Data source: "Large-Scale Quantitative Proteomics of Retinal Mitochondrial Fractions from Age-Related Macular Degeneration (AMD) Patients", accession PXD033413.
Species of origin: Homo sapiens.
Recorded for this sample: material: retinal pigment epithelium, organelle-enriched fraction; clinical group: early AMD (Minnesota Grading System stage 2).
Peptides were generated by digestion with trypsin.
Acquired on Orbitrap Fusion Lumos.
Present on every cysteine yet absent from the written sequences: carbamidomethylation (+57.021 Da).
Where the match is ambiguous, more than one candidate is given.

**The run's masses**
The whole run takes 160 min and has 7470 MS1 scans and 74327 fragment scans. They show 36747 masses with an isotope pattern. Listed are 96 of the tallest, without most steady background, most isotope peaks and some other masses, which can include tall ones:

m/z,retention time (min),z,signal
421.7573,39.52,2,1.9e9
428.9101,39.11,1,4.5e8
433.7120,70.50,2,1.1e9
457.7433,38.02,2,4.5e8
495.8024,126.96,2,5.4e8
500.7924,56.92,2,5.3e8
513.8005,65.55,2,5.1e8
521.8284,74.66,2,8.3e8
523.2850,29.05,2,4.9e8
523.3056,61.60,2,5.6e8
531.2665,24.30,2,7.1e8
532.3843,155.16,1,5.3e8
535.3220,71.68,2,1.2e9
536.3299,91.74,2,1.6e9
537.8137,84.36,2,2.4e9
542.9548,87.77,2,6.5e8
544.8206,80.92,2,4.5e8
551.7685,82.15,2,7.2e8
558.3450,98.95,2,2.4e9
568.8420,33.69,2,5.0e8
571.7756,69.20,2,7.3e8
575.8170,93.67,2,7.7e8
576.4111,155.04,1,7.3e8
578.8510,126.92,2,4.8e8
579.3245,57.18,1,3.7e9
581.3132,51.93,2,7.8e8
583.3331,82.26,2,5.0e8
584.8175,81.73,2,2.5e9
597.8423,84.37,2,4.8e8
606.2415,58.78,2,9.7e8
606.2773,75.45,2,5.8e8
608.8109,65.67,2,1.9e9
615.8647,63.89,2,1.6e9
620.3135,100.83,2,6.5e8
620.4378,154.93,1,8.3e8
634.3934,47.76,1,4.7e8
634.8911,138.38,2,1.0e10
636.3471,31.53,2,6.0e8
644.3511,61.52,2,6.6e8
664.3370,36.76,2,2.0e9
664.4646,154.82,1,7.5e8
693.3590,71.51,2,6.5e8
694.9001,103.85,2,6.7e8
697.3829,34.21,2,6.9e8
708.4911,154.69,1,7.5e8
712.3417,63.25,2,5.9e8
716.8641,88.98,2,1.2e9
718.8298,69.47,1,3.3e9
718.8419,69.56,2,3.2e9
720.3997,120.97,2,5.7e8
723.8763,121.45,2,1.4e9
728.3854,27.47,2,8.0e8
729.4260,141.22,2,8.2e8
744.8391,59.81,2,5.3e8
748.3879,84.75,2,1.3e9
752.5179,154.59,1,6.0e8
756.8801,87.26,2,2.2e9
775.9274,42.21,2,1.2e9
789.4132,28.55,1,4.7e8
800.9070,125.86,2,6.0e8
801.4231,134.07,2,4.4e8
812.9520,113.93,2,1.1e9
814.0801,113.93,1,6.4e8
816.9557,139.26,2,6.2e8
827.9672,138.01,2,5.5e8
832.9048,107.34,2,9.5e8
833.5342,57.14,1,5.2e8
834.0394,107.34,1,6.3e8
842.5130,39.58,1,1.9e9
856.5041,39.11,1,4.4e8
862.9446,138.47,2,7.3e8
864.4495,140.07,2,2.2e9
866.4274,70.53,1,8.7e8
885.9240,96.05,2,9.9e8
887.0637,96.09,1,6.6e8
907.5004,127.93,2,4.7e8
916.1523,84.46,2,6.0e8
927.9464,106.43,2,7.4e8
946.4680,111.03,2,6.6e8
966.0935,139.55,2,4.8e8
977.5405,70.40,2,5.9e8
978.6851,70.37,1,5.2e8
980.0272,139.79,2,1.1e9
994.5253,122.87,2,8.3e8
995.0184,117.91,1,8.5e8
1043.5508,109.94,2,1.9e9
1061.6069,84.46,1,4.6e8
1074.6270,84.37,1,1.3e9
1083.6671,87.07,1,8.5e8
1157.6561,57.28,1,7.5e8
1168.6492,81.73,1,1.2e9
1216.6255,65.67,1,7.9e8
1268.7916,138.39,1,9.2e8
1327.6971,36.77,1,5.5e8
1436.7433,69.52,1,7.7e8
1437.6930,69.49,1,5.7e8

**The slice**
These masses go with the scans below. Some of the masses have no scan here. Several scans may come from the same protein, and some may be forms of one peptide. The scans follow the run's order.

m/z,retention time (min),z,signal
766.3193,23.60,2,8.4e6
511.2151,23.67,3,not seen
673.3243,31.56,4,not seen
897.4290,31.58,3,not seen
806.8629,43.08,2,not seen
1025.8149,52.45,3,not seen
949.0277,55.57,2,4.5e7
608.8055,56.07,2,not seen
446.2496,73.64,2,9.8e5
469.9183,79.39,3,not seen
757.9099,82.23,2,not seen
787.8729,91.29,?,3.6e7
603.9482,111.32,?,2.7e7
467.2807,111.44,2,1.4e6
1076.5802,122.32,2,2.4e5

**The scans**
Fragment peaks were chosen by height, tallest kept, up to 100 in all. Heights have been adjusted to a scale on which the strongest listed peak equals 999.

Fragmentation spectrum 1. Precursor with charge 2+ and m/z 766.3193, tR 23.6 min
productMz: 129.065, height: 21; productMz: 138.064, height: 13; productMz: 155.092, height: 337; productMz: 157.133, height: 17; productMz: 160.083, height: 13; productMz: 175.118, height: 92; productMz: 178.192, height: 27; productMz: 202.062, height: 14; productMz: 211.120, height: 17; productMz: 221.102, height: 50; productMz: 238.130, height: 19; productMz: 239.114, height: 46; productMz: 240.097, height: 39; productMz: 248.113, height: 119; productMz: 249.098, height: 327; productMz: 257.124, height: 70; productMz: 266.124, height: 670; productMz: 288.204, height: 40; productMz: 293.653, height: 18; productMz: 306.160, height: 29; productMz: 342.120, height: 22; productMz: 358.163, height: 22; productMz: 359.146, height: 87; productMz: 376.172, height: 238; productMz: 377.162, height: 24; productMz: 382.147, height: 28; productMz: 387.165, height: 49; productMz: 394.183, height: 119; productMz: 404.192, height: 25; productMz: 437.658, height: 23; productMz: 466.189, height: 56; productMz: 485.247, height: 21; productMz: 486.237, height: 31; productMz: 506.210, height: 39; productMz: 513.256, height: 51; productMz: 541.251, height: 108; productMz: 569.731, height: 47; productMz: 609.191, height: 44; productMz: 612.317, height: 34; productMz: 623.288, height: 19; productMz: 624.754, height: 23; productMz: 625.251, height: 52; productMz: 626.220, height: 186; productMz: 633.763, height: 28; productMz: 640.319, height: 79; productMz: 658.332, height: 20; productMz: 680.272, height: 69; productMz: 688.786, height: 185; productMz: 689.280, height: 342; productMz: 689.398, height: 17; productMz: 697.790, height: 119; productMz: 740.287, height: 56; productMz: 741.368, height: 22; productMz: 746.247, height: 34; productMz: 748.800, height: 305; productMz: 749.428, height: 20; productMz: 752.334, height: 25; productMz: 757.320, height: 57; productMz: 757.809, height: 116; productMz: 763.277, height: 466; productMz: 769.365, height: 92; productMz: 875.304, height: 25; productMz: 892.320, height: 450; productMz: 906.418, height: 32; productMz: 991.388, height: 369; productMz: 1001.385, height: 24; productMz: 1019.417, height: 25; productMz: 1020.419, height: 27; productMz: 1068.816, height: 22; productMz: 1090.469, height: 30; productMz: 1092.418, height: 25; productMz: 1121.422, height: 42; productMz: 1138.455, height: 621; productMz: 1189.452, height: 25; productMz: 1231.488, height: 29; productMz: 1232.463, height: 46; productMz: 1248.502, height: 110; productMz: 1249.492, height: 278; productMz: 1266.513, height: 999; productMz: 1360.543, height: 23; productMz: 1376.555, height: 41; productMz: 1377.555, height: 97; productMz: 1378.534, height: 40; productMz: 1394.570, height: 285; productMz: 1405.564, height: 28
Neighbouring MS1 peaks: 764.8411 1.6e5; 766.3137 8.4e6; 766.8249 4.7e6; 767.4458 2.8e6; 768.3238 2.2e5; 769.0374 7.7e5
Sequences that fit:
1) HQQFVEHCCMR: 99%
Protein: Rab effector MyRIP (MYRIP, Q8NFW9)
Ions assigned: 175.12 (y1); 238.13 (a2); 248.11 (b2-18); 249.10 (b2-17); 257.12 (QQ internal); 266.12 (b2); 306.16 (y2); 376.17 (b3-18); 382.15 (y5^2); 394.18 (b3); 404.19 (QQF internal); 437.66 (y6-18^2); 466.19 (y3); 513.26 (a4); 541.25 (b4); 569.73 (y8^2); 609.19 (y4-17); 623.29 (b5-17); 624.75 (y9-18^2); 625.25 (y9-17^2); 626.22 (y4); 633.76 (y9^2); 640.32 (b5); 688.79 (y10-18^2); 689.28 (y10-17^2); 697.79 (y10^2); 741.37 (a6); 746.25 (y5-17); 752.33 (b6-17); 757.32 (p-18^2); 757.81 (p-17^2); 763.28 (y5); 769.37 (b6); 892.32 (y6); 906.42 (b7); 991.39 (y7); 1121.42 (y8-17); 1138.46 (y8); 1248.50 (y9-18); 1249.49 (y9-17); 1266.51 (y9); 1376.56 (y10-18); 1377.56 (y10-17); 1394.57 (y10)

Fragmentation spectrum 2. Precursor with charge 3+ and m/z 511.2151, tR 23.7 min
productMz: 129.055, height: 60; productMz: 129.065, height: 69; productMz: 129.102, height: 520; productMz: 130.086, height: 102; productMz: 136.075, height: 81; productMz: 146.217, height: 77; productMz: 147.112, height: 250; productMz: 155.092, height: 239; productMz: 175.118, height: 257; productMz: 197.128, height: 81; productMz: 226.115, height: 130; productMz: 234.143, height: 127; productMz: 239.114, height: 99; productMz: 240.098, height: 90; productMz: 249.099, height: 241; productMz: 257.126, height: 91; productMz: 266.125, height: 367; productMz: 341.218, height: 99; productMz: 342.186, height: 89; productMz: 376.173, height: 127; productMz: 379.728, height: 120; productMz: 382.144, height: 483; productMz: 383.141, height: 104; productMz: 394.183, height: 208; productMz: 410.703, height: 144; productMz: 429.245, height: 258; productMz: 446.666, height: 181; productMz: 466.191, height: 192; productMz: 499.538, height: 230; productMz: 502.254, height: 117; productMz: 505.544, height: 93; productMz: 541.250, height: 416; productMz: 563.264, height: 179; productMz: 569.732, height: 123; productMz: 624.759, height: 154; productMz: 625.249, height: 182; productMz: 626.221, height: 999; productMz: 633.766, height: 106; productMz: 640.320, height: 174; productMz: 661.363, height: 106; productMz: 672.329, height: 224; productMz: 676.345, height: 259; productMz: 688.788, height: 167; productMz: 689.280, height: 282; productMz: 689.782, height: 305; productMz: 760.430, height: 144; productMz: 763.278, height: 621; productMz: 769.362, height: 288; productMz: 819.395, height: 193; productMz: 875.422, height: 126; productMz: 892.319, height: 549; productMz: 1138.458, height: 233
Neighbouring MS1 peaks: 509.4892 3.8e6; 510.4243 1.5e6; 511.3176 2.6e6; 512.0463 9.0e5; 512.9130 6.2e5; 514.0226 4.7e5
The same neutral mass as scan 1, in a different charge state and at about the same time. Shared peaks include that scan's y3, y4, y5, y5^2, y6, y8, y8^2 and y9^2.
Sequences that fit:
1) HQQFVEHCCMR: 99%
Protein: Rab effector MyRIP (MYRIP, Q8NFW9)
Ions assigned: 175.12 (y1); 249.10 (b2-17); 257.13 (QQ internal); 266.13 (b2); 376.17 (b3-18); 382.14 (y5^2); 394.18 (b3); 446.67 (y6^2); 466.19 (y3); 505.54 (p-17^3); 541.25 (b4); 569.73 (y8^2); 624.76 (y9-18^2); 625.25 (y9-17^2); 626.22 (y4); 633.77 (y9^2); 640.32 (b5); 688.79 (y10-18^2); 689.28 (y10-17^2); 689.78 (y10-17^2 iso1); 763.28 (y5); 769.36 (b6); 892.32 (y6); 1138.46 (y8)

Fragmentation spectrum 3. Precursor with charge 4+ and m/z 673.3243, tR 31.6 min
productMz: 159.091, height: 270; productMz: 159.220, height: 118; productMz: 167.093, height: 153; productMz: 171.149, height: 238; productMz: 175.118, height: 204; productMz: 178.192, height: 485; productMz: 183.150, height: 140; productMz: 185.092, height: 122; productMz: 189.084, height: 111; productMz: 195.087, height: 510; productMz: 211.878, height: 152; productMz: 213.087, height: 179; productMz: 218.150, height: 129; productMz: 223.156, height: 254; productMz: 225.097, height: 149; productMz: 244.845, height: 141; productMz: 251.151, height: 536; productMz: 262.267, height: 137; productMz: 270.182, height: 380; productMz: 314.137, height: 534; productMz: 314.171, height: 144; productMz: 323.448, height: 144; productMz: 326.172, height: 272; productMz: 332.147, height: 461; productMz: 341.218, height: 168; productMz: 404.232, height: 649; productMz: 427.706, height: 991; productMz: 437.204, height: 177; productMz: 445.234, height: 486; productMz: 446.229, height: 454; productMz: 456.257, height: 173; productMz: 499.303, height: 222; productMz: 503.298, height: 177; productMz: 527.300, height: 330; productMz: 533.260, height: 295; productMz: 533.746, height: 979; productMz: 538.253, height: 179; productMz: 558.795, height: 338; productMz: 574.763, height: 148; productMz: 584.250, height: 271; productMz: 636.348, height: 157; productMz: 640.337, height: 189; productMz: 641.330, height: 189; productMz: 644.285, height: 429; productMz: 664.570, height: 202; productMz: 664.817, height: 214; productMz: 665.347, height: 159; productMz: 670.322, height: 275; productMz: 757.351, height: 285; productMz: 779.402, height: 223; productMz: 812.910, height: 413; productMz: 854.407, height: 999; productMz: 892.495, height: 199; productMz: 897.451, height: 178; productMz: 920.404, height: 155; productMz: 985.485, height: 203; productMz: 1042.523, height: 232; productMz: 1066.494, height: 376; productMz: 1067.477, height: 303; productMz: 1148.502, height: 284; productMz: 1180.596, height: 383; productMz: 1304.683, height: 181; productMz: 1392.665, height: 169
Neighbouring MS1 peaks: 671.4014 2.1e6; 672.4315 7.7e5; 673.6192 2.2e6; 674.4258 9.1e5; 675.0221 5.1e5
Sequences that fit:
1) GHHLPSENLGKEPLDPDPSHSPSDK: 90%
Protein: Torsin-1A-interacting protein 2 (TOR1AIP2, Q8NFQ8)
Ions assigned: 167.09 (a2); 185.09 (PS internal); 195.09 (b2); 213.09 (DP internal); 223.16 (HL-28 internal); 251.15 (HL internal); 314.14 (b3-18); 326.17 (PLD internal); 332.15 (b3); 427.71 (y8^2); 445.23 (b4); 446.23 (y4); 533.26 (y5); 533.75 (y10^2); 538.25 (PLDPD internal); 641.33 (b12-18^2); 670.32 (y6); 757.35 (y7); 812.91 (b15^2); 854.41 (y8); 985.49 (b9); 1042.52 (b10); 1066.49 (y10)

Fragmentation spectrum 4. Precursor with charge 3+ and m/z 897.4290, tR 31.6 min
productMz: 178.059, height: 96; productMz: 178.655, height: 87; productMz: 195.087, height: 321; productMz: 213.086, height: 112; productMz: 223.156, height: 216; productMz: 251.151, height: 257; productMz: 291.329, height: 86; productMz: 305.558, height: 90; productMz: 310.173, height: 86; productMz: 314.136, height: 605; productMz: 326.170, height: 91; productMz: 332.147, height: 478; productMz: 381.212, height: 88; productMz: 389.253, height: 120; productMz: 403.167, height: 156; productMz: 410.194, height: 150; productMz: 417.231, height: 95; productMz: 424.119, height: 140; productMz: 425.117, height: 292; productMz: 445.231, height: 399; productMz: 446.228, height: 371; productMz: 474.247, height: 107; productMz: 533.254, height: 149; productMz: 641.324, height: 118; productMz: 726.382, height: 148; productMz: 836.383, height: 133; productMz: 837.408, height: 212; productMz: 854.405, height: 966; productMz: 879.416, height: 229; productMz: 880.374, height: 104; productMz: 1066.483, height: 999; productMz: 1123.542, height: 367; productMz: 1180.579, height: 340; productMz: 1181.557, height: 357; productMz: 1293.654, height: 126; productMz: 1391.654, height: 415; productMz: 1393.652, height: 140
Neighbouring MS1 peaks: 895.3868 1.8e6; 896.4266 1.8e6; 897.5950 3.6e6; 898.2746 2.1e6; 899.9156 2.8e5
Same neutral mass as scan 3, in a different charge state and at about the same time. The peaks in common include that scan's b2, b3, b4, y4, y5, y8 and y10.
Sequences that fit:
1) GHHLPSENLGKEPLDPDPSHSPSDK: 90%
Protein: Torsin-1A-interacting protein 2 (TOR1AIP2, Q8NFQ8)
Ions assigned: 195.09 (b2); 213.09 (DP internal); 223.16 (HL-28 internal); 251.15 (HL internal); 314.14 (b3-18); 326.17 (PLD internal); 332.15 (b3); 445.23 (b4); 446.23 (y4); 533.25 (y5); 641.32 (b12-18^2); 836.38 (y8-18); 854.41 (y8); 1066.48 (y10); 1123.54 (y21^2); 1391.65 (y13)

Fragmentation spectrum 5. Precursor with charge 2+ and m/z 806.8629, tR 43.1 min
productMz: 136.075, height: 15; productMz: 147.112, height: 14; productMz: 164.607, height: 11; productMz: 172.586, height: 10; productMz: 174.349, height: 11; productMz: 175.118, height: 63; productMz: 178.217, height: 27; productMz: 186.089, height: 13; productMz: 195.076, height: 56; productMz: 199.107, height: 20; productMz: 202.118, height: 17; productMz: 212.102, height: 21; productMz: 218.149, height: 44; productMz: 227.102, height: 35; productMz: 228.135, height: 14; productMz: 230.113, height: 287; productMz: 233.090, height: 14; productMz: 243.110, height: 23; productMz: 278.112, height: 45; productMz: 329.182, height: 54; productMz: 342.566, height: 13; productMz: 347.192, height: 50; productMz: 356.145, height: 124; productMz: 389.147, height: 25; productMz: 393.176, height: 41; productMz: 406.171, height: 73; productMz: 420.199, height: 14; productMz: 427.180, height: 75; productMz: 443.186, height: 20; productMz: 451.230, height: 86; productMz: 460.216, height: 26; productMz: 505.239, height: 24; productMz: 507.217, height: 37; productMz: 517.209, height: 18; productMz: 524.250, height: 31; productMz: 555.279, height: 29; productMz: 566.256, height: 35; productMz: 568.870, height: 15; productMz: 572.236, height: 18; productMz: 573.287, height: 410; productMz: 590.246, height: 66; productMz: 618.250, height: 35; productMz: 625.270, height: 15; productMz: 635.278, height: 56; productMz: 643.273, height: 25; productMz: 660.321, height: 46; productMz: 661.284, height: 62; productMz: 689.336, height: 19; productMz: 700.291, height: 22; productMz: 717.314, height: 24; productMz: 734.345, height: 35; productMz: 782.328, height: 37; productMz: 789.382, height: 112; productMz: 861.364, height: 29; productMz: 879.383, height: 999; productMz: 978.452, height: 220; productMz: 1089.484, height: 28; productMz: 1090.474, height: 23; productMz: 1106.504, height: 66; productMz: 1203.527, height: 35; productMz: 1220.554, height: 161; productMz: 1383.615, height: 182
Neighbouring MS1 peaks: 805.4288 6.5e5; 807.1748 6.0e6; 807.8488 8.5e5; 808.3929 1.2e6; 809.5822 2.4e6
Sequences that fit:
1) TQYNQVPSEDFER: 99%
Protein: Coxsackievirus and adenovirus receptor (CXADR, P78310)
Ions assigned: 136.08 (immonium Y); 175.12 (y1); 202.12 (a2); 212.10 (b2-18); 228.14 (QV internal); 230.11 (b2); 243.11 (NQ internal); 278.11 (YN internal); 393.18 (b3); 406.17 (QYN internal); 451.23 (y3); 505.24 (YNQV internal); 507.22 (b4); 566.26 (y4); 618.25 (b5-17); 635.28 (b5); 717.31 (b6-17); 734.35 (b6); 782.33 (y6); 861.36 (y7-18); 879.38 (y7); 978.45 (y8); 1089.48 (y9-17); 1106.50 (y9); 1203.53 (y10-17); 1220.55 (y10); 1383.62 (y11)

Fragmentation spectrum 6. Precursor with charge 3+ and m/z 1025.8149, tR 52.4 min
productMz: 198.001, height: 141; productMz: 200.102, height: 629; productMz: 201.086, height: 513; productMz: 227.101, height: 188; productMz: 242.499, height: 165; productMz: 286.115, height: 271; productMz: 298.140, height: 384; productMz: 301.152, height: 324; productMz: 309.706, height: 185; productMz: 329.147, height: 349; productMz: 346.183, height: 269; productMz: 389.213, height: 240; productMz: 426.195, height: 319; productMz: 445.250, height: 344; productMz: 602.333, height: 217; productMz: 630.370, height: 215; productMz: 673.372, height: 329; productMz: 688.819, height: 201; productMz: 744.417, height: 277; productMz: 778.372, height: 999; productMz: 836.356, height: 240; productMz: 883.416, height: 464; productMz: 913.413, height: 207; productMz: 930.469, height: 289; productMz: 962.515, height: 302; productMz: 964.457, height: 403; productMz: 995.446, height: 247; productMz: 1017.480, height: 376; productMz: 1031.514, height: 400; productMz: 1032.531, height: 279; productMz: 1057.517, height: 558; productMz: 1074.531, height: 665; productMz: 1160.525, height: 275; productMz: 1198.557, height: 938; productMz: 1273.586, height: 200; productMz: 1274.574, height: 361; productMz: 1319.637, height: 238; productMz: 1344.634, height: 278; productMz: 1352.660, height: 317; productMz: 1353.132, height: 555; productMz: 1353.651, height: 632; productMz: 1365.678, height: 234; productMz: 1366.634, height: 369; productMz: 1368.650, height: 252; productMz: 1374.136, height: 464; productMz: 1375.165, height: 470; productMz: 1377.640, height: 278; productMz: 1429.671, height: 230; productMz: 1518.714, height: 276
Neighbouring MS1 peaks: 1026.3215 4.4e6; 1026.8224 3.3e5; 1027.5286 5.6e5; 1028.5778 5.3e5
Sequences that fit:
1) GAAEPEAQLSNHLAEEGPAEGSGEAAR(cit)VNGR: 40%
2) anything else: 60%
Protein: Chloride intracellular channel protein 6 (CLIC6, Q96NY7), if the peptide is right
Ions assigned: 200.10 (b3); 298.14 (AEP internal); 301.15 (a4); 329.15 (b4); 346.18 (y3); 426.20 (b5); 445.25 (y4); 602.33 (y5); 673.37 (y6); 744.42 (y7); 930.47 (y9); 1057.52 (y11-17); 1074.53 (y11); 1353.65 (y14-18); 1374.14 (y27^2); 1429.67 (y28-18^2); 1518.71 (b15)

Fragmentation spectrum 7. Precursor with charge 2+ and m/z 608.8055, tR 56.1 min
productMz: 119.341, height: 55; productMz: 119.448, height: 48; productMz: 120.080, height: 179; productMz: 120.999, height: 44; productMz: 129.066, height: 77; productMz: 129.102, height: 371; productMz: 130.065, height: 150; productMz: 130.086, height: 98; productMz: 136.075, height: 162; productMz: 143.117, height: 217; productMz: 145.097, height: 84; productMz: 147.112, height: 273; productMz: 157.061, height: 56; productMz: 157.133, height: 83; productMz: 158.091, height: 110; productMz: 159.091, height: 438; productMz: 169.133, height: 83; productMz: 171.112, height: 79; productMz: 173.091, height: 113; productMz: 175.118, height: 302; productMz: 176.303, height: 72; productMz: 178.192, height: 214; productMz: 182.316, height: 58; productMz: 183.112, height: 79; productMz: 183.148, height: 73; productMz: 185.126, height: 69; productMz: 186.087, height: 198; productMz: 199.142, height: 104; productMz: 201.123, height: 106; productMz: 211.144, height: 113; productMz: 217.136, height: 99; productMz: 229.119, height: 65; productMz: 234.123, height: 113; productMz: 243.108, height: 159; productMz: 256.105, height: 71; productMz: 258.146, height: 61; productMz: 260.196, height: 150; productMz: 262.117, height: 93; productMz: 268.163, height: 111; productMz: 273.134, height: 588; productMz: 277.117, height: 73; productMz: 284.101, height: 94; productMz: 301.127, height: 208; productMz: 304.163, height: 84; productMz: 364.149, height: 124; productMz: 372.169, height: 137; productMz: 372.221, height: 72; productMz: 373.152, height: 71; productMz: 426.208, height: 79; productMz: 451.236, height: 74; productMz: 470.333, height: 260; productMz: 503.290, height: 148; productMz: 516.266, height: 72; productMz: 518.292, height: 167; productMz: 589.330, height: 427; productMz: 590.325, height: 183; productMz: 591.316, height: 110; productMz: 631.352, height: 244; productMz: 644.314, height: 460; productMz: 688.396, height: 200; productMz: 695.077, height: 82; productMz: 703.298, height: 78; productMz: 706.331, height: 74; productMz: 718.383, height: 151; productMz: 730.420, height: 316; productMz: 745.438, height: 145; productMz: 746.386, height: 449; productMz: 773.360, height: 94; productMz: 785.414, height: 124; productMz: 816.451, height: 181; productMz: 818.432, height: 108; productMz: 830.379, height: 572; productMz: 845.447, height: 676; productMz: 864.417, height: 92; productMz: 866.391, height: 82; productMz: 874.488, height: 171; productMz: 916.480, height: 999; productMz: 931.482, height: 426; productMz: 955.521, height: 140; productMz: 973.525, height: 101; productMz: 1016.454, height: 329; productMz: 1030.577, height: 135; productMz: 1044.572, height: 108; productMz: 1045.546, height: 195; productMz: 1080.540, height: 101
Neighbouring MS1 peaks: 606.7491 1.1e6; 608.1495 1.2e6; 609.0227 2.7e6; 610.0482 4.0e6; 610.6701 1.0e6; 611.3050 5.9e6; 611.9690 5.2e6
Sequences that fit:
1) NWADVQSQLR: 99%
Protein: Protein transport protein Sec23B (SEC23B, Q15437)
Ions assigned: 158.09 (y1-17); 159.09 (immonium W); 175.12 (y1); 273.13 (a2); 284.10 (b2-17); 301.13 (b2); 372.17 (b3); 373.15 (WAD internal); 503.29 (y4); 631.35 (y5); 730.42 (y6); 845.45 (y7); 916.48 (y8)

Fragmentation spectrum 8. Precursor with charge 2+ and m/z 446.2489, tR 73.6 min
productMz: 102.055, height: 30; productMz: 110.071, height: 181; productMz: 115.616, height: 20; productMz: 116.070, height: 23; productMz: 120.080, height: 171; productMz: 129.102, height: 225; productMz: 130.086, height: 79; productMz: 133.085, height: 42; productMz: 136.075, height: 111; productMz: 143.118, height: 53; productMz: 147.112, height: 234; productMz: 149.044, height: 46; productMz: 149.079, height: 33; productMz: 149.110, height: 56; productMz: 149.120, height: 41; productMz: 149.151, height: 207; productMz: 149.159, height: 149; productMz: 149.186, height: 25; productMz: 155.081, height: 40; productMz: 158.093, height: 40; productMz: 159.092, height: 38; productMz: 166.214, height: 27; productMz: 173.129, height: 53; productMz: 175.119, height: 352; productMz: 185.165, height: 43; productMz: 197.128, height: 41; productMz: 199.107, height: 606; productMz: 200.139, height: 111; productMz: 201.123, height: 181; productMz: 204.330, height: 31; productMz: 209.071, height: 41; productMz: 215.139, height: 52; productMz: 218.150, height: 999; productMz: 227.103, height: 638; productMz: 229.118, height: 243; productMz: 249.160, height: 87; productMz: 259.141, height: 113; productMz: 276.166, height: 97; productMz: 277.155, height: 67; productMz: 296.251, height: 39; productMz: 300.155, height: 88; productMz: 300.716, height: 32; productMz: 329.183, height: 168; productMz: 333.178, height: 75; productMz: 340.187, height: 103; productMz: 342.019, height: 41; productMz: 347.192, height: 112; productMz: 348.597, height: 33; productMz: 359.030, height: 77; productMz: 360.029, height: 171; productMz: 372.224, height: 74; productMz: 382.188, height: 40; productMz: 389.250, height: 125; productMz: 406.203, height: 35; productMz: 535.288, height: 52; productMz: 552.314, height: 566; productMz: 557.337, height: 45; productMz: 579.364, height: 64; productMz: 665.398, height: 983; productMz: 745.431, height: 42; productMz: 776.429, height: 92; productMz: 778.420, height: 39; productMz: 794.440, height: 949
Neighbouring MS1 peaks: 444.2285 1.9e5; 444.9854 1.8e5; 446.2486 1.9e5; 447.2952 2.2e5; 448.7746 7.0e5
Sequences that fit:
1) PEIYLTR: 99%
Protein: Plexin-B1 (PLXNB1, O43157) (or a close relative)
Ions assigned: 102.06 (immonium E); 136.08 (immonium Y); 158.09 (y1-17); 175.12 (y1); 197.13 (LT-18 internal); 199.11 (a2); 215.14 (LT internal); 227.10 (b2); 249.16 (IY-28 internal); 259.14 (y2-17); 276.17 (y2); 277.16 (IY internal); 340.19 (b3); 372.22 (y3-17); 389.25 (y3); 535.29 (y4-17); 552.31 (y4); 665.40 (y5); 776.43 (y6-18); 794.44 (y6)

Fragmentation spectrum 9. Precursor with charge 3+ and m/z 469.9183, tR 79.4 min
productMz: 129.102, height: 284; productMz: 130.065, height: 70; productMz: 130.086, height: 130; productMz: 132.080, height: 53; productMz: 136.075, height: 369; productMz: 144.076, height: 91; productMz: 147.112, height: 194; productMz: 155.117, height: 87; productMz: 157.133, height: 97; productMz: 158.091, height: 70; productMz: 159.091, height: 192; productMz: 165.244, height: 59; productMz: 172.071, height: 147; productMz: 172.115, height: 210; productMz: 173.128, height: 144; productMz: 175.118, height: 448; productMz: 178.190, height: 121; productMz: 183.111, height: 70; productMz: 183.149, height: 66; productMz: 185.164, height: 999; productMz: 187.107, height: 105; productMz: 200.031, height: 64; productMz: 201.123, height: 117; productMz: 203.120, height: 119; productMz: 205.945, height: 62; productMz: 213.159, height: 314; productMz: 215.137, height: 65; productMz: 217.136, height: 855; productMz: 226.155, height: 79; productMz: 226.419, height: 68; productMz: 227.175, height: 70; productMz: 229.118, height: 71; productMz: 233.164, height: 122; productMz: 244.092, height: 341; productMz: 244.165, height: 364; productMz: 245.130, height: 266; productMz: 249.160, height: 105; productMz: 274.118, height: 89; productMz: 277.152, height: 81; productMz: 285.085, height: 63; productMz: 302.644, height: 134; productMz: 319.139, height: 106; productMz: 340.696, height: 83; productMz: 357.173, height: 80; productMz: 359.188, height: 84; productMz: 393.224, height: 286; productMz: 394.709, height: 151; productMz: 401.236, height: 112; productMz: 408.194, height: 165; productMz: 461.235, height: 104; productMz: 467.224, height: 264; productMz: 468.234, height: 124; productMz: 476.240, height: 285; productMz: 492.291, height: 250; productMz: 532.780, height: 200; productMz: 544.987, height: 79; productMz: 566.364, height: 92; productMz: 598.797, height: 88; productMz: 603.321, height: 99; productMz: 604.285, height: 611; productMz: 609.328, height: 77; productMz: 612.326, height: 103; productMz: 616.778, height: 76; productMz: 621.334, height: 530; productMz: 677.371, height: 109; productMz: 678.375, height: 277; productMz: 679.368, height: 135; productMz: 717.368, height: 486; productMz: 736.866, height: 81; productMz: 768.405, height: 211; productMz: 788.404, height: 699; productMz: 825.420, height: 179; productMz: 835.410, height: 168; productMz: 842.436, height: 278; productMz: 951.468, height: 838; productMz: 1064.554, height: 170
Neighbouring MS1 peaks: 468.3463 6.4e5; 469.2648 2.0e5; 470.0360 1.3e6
Sequences that fit:
1) LVMLYALHYER: 99%
Protein: Vacuolar protein sorting-associated protein 45 (VPS45, Q9NRW7)
Ions assigned: 136.08 (immonium Y); 158.09 (y1-17); 175.12 (y1); 185.16 (a2); 213.16 (b2); 217.14 (ML-28 internal); 245.13 (ML internal); 302.64 (y4^2); 359.19 (y5^2); 394.71 (y6^2); 408.19 (MLY internal); 467.22 (y3); 476.24 (y7^2); 532.78 (y8^2); 604.29 (y4); 717.37 (y5); 788.40 (y6); 951.47 (y7); 1064.55 (y8)

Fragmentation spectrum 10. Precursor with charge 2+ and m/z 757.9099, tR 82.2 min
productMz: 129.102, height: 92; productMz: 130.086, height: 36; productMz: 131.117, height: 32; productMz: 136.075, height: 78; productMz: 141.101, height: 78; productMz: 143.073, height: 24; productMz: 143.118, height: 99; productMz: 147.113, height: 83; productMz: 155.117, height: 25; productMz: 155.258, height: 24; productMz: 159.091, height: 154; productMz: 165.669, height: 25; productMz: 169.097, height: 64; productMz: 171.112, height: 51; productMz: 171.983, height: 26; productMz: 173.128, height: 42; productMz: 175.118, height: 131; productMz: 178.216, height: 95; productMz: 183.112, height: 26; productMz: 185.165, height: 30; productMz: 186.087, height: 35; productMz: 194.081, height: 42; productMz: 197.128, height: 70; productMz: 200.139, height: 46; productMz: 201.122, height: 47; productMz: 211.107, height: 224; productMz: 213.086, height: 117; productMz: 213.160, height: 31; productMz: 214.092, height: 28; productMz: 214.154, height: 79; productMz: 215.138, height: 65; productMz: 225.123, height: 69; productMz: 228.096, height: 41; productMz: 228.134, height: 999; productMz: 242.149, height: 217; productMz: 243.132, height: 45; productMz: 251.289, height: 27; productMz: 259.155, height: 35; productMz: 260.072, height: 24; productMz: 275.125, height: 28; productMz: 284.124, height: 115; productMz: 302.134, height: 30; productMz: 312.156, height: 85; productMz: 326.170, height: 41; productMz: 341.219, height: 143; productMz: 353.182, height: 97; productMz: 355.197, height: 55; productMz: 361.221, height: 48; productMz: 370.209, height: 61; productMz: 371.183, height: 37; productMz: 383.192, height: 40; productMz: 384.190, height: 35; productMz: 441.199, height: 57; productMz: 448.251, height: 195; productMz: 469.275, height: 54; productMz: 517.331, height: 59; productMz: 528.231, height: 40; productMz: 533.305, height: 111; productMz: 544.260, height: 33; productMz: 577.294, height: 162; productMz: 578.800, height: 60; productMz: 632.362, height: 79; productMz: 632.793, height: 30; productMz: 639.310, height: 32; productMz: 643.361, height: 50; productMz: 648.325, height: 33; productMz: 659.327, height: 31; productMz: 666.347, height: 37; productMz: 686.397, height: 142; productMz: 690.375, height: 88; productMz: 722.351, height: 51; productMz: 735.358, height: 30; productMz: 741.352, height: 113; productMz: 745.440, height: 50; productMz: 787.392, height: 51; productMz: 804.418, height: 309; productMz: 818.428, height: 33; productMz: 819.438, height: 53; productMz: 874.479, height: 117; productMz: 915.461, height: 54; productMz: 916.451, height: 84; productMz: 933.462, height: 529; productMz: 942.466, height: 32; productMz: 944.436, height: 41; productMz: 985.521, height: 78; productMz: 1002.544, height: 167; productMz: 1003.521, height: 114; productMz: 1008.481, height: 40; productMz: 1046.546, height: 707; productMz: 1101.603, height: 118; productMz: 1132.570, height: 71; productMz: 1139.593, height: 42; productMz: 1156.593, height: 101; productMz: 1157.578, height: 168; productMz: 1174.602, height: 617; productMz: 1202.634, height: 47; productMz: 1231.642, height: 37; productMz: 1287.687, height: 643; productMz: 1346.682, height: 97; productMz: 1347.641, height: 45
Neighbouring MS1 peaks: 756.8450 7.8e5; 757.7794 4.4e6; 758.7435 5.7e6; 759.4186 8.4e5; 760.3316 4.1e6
Sequences that fit:
1) VQIQLENLESSVR: 99%
Protein: Plexin-B1 (PLXNB1, O43157)
Ions assigned: 175.12 (y1); 200.14 (a2); 211.11 (b2-17); 214.15 (QI-28 internal); 215.14 (LE-28 internal); 225.12 (LE-18 internal); 228.13 (b2); 242.15 (QI internal); 243.13 (LE internal); 341.22 (b3); 361.22 (y3); 370.21 (QIQ internal); 448.25 (y4); 469.28 (b4); 577.29 (y5); 578.80 (y10-18^2); 690.38 (y6); 787.39 (y7-17); 804.42 (y7); 933.46 (y8); 1046.55 (y9); 1156.59 (y10-18); 1157.58 (y10-17); 1174.60 (y10); 1287.69 (y11)

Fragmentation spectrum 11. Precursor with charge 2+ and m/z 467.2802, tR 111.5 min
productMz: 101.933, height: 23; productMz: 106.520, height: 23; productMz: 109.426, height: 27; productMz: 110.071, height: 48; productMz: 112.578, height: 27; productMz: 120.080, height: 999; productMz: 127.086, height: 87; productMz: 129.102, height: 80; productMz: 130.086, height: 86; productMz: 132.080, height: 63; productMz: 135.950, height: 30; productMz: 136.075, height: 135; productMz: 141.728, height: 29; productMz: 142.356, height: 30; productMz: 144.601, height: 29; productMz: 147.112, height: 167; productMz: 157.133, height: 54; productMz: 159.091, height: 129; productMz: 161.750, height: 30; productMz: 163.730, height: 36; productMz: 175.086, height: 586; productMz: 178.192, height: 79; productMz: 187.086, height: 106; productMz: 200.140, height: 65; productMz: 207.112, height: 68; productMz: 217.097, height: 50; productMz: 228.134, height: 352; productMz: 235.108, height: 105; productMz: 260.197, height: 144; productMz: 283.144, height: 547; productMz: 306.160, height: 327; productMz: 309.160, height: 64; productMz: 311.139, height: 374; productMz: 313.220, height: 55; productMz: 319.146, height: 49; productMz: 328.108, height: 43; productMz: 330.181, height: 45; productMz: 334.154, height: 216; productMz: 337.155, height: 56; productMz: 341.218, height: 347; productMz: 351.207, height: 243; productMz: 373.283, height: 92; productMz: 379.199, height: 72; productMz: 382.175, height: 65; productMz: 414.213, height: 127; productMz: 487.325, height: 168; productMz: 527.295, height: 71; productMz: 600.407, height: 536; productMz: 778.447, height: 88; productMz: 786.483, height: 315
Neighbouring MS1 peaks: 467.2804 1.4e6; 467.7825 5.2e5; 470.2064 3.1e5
Sequences that fit:
1) FWINIIK: 99%
Protein: Plexin-B1 (PLXNB1, O43157)
Ions assigned: 120.08 (immonium F); 129.10 (y1-18); 130.09 (y1-17); 147.11 (y1); 159.09 (immonium W); 200.14 (IN-28 internal); 228.13 (IN internal); 260.20 (y2); 306.16 (a2); 334.15 (b2); 341.22 (INI internal); 373.28 (y3); 414.21 (WIN internal); 487.33 (y4); 527.30 (WINI internal); 600.41 (y5); 786.48 (y6)

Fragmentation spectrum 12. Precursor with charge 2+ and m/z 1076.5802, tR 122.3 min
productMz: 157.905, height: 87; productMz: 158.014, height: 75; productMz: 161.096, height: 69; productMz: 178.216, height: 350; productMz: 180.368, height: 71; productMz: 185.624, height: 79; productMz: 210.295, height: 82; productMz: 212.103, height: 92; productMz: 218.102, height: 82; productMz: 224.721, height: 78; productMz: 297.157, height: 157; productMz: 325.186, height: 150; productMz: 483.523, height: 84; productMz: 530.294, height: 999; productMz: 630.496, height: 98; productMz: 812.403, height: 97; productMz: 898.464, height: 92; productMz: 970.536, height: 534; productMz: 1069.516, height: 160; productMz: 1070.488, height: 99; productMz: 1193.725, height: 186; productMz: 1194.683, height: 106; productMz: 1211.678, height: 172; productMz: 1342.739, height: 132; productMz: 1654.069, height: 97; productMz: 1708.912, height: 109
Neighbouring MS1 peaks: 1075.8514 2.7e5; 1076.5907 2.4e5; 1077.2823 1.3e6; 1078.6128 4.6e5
Sequences that fit:
1) VAAPN(deam)LSRMGAIPVMIPAQSK: 60%
2) anything else: 40%
Protein: Coxsackievirus and adenovirus receptor (CXADR, P78310), if the peptide is right
Ions assigned: 297.16 (PAQ internal); 530.29 (y5); 898.46 (y17-18^2); 970.54 (y9); 1211.68 (y12); 1342.74 (y13)

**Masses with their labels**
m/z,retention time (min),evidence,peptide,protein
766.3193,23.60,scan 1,HQQFVEHCCMR,MYRIP
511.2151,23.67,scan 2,HQQFVEHCCMR,MYRIP
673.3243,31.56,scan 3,GHHLPSENLGKEPLDPDPSHSPSDK,TOR1AIP2
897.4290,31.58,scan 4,GHHLPSENLGKEPLDPDPSHSPSDK,TOR1AIP2
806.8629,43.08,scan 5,TQYNQVPSEDFER,CXADR
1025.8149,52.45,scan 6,GAAEPEAQLSNHLAEEGPAEGSGEAAR(cit)VNGR (only a guess),"CLIC6, if the peptide is right"
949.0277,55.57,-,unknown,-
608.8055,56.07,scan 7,NWADVQSQLR,SEC23B
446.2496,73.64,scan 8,PEIYLTR,PLXNB1 (or a close relative)
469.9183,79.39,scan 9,LVMLYALHYER,VPS45
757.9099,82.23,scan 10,VQIQLENLESSVR,PLXNB1
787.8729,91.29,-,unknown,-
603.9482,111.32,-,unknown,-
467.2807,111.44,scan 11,FWINIIK,PLXNB1
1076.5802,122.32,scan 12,VAAPN(deam)LSRMGAIPVMIPAQSK (uncertain),"CXADR, if the peptide is right"

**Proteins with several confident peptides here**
- Scans 8, 10 and 11: 3 peptides of Plexin-B1 (PLXNB1, O43157). These scans cover residues 1525-1537, 1915-1921 and 1985-1991 of its 2135 residues. 1 of the peptides could also come from a close relative.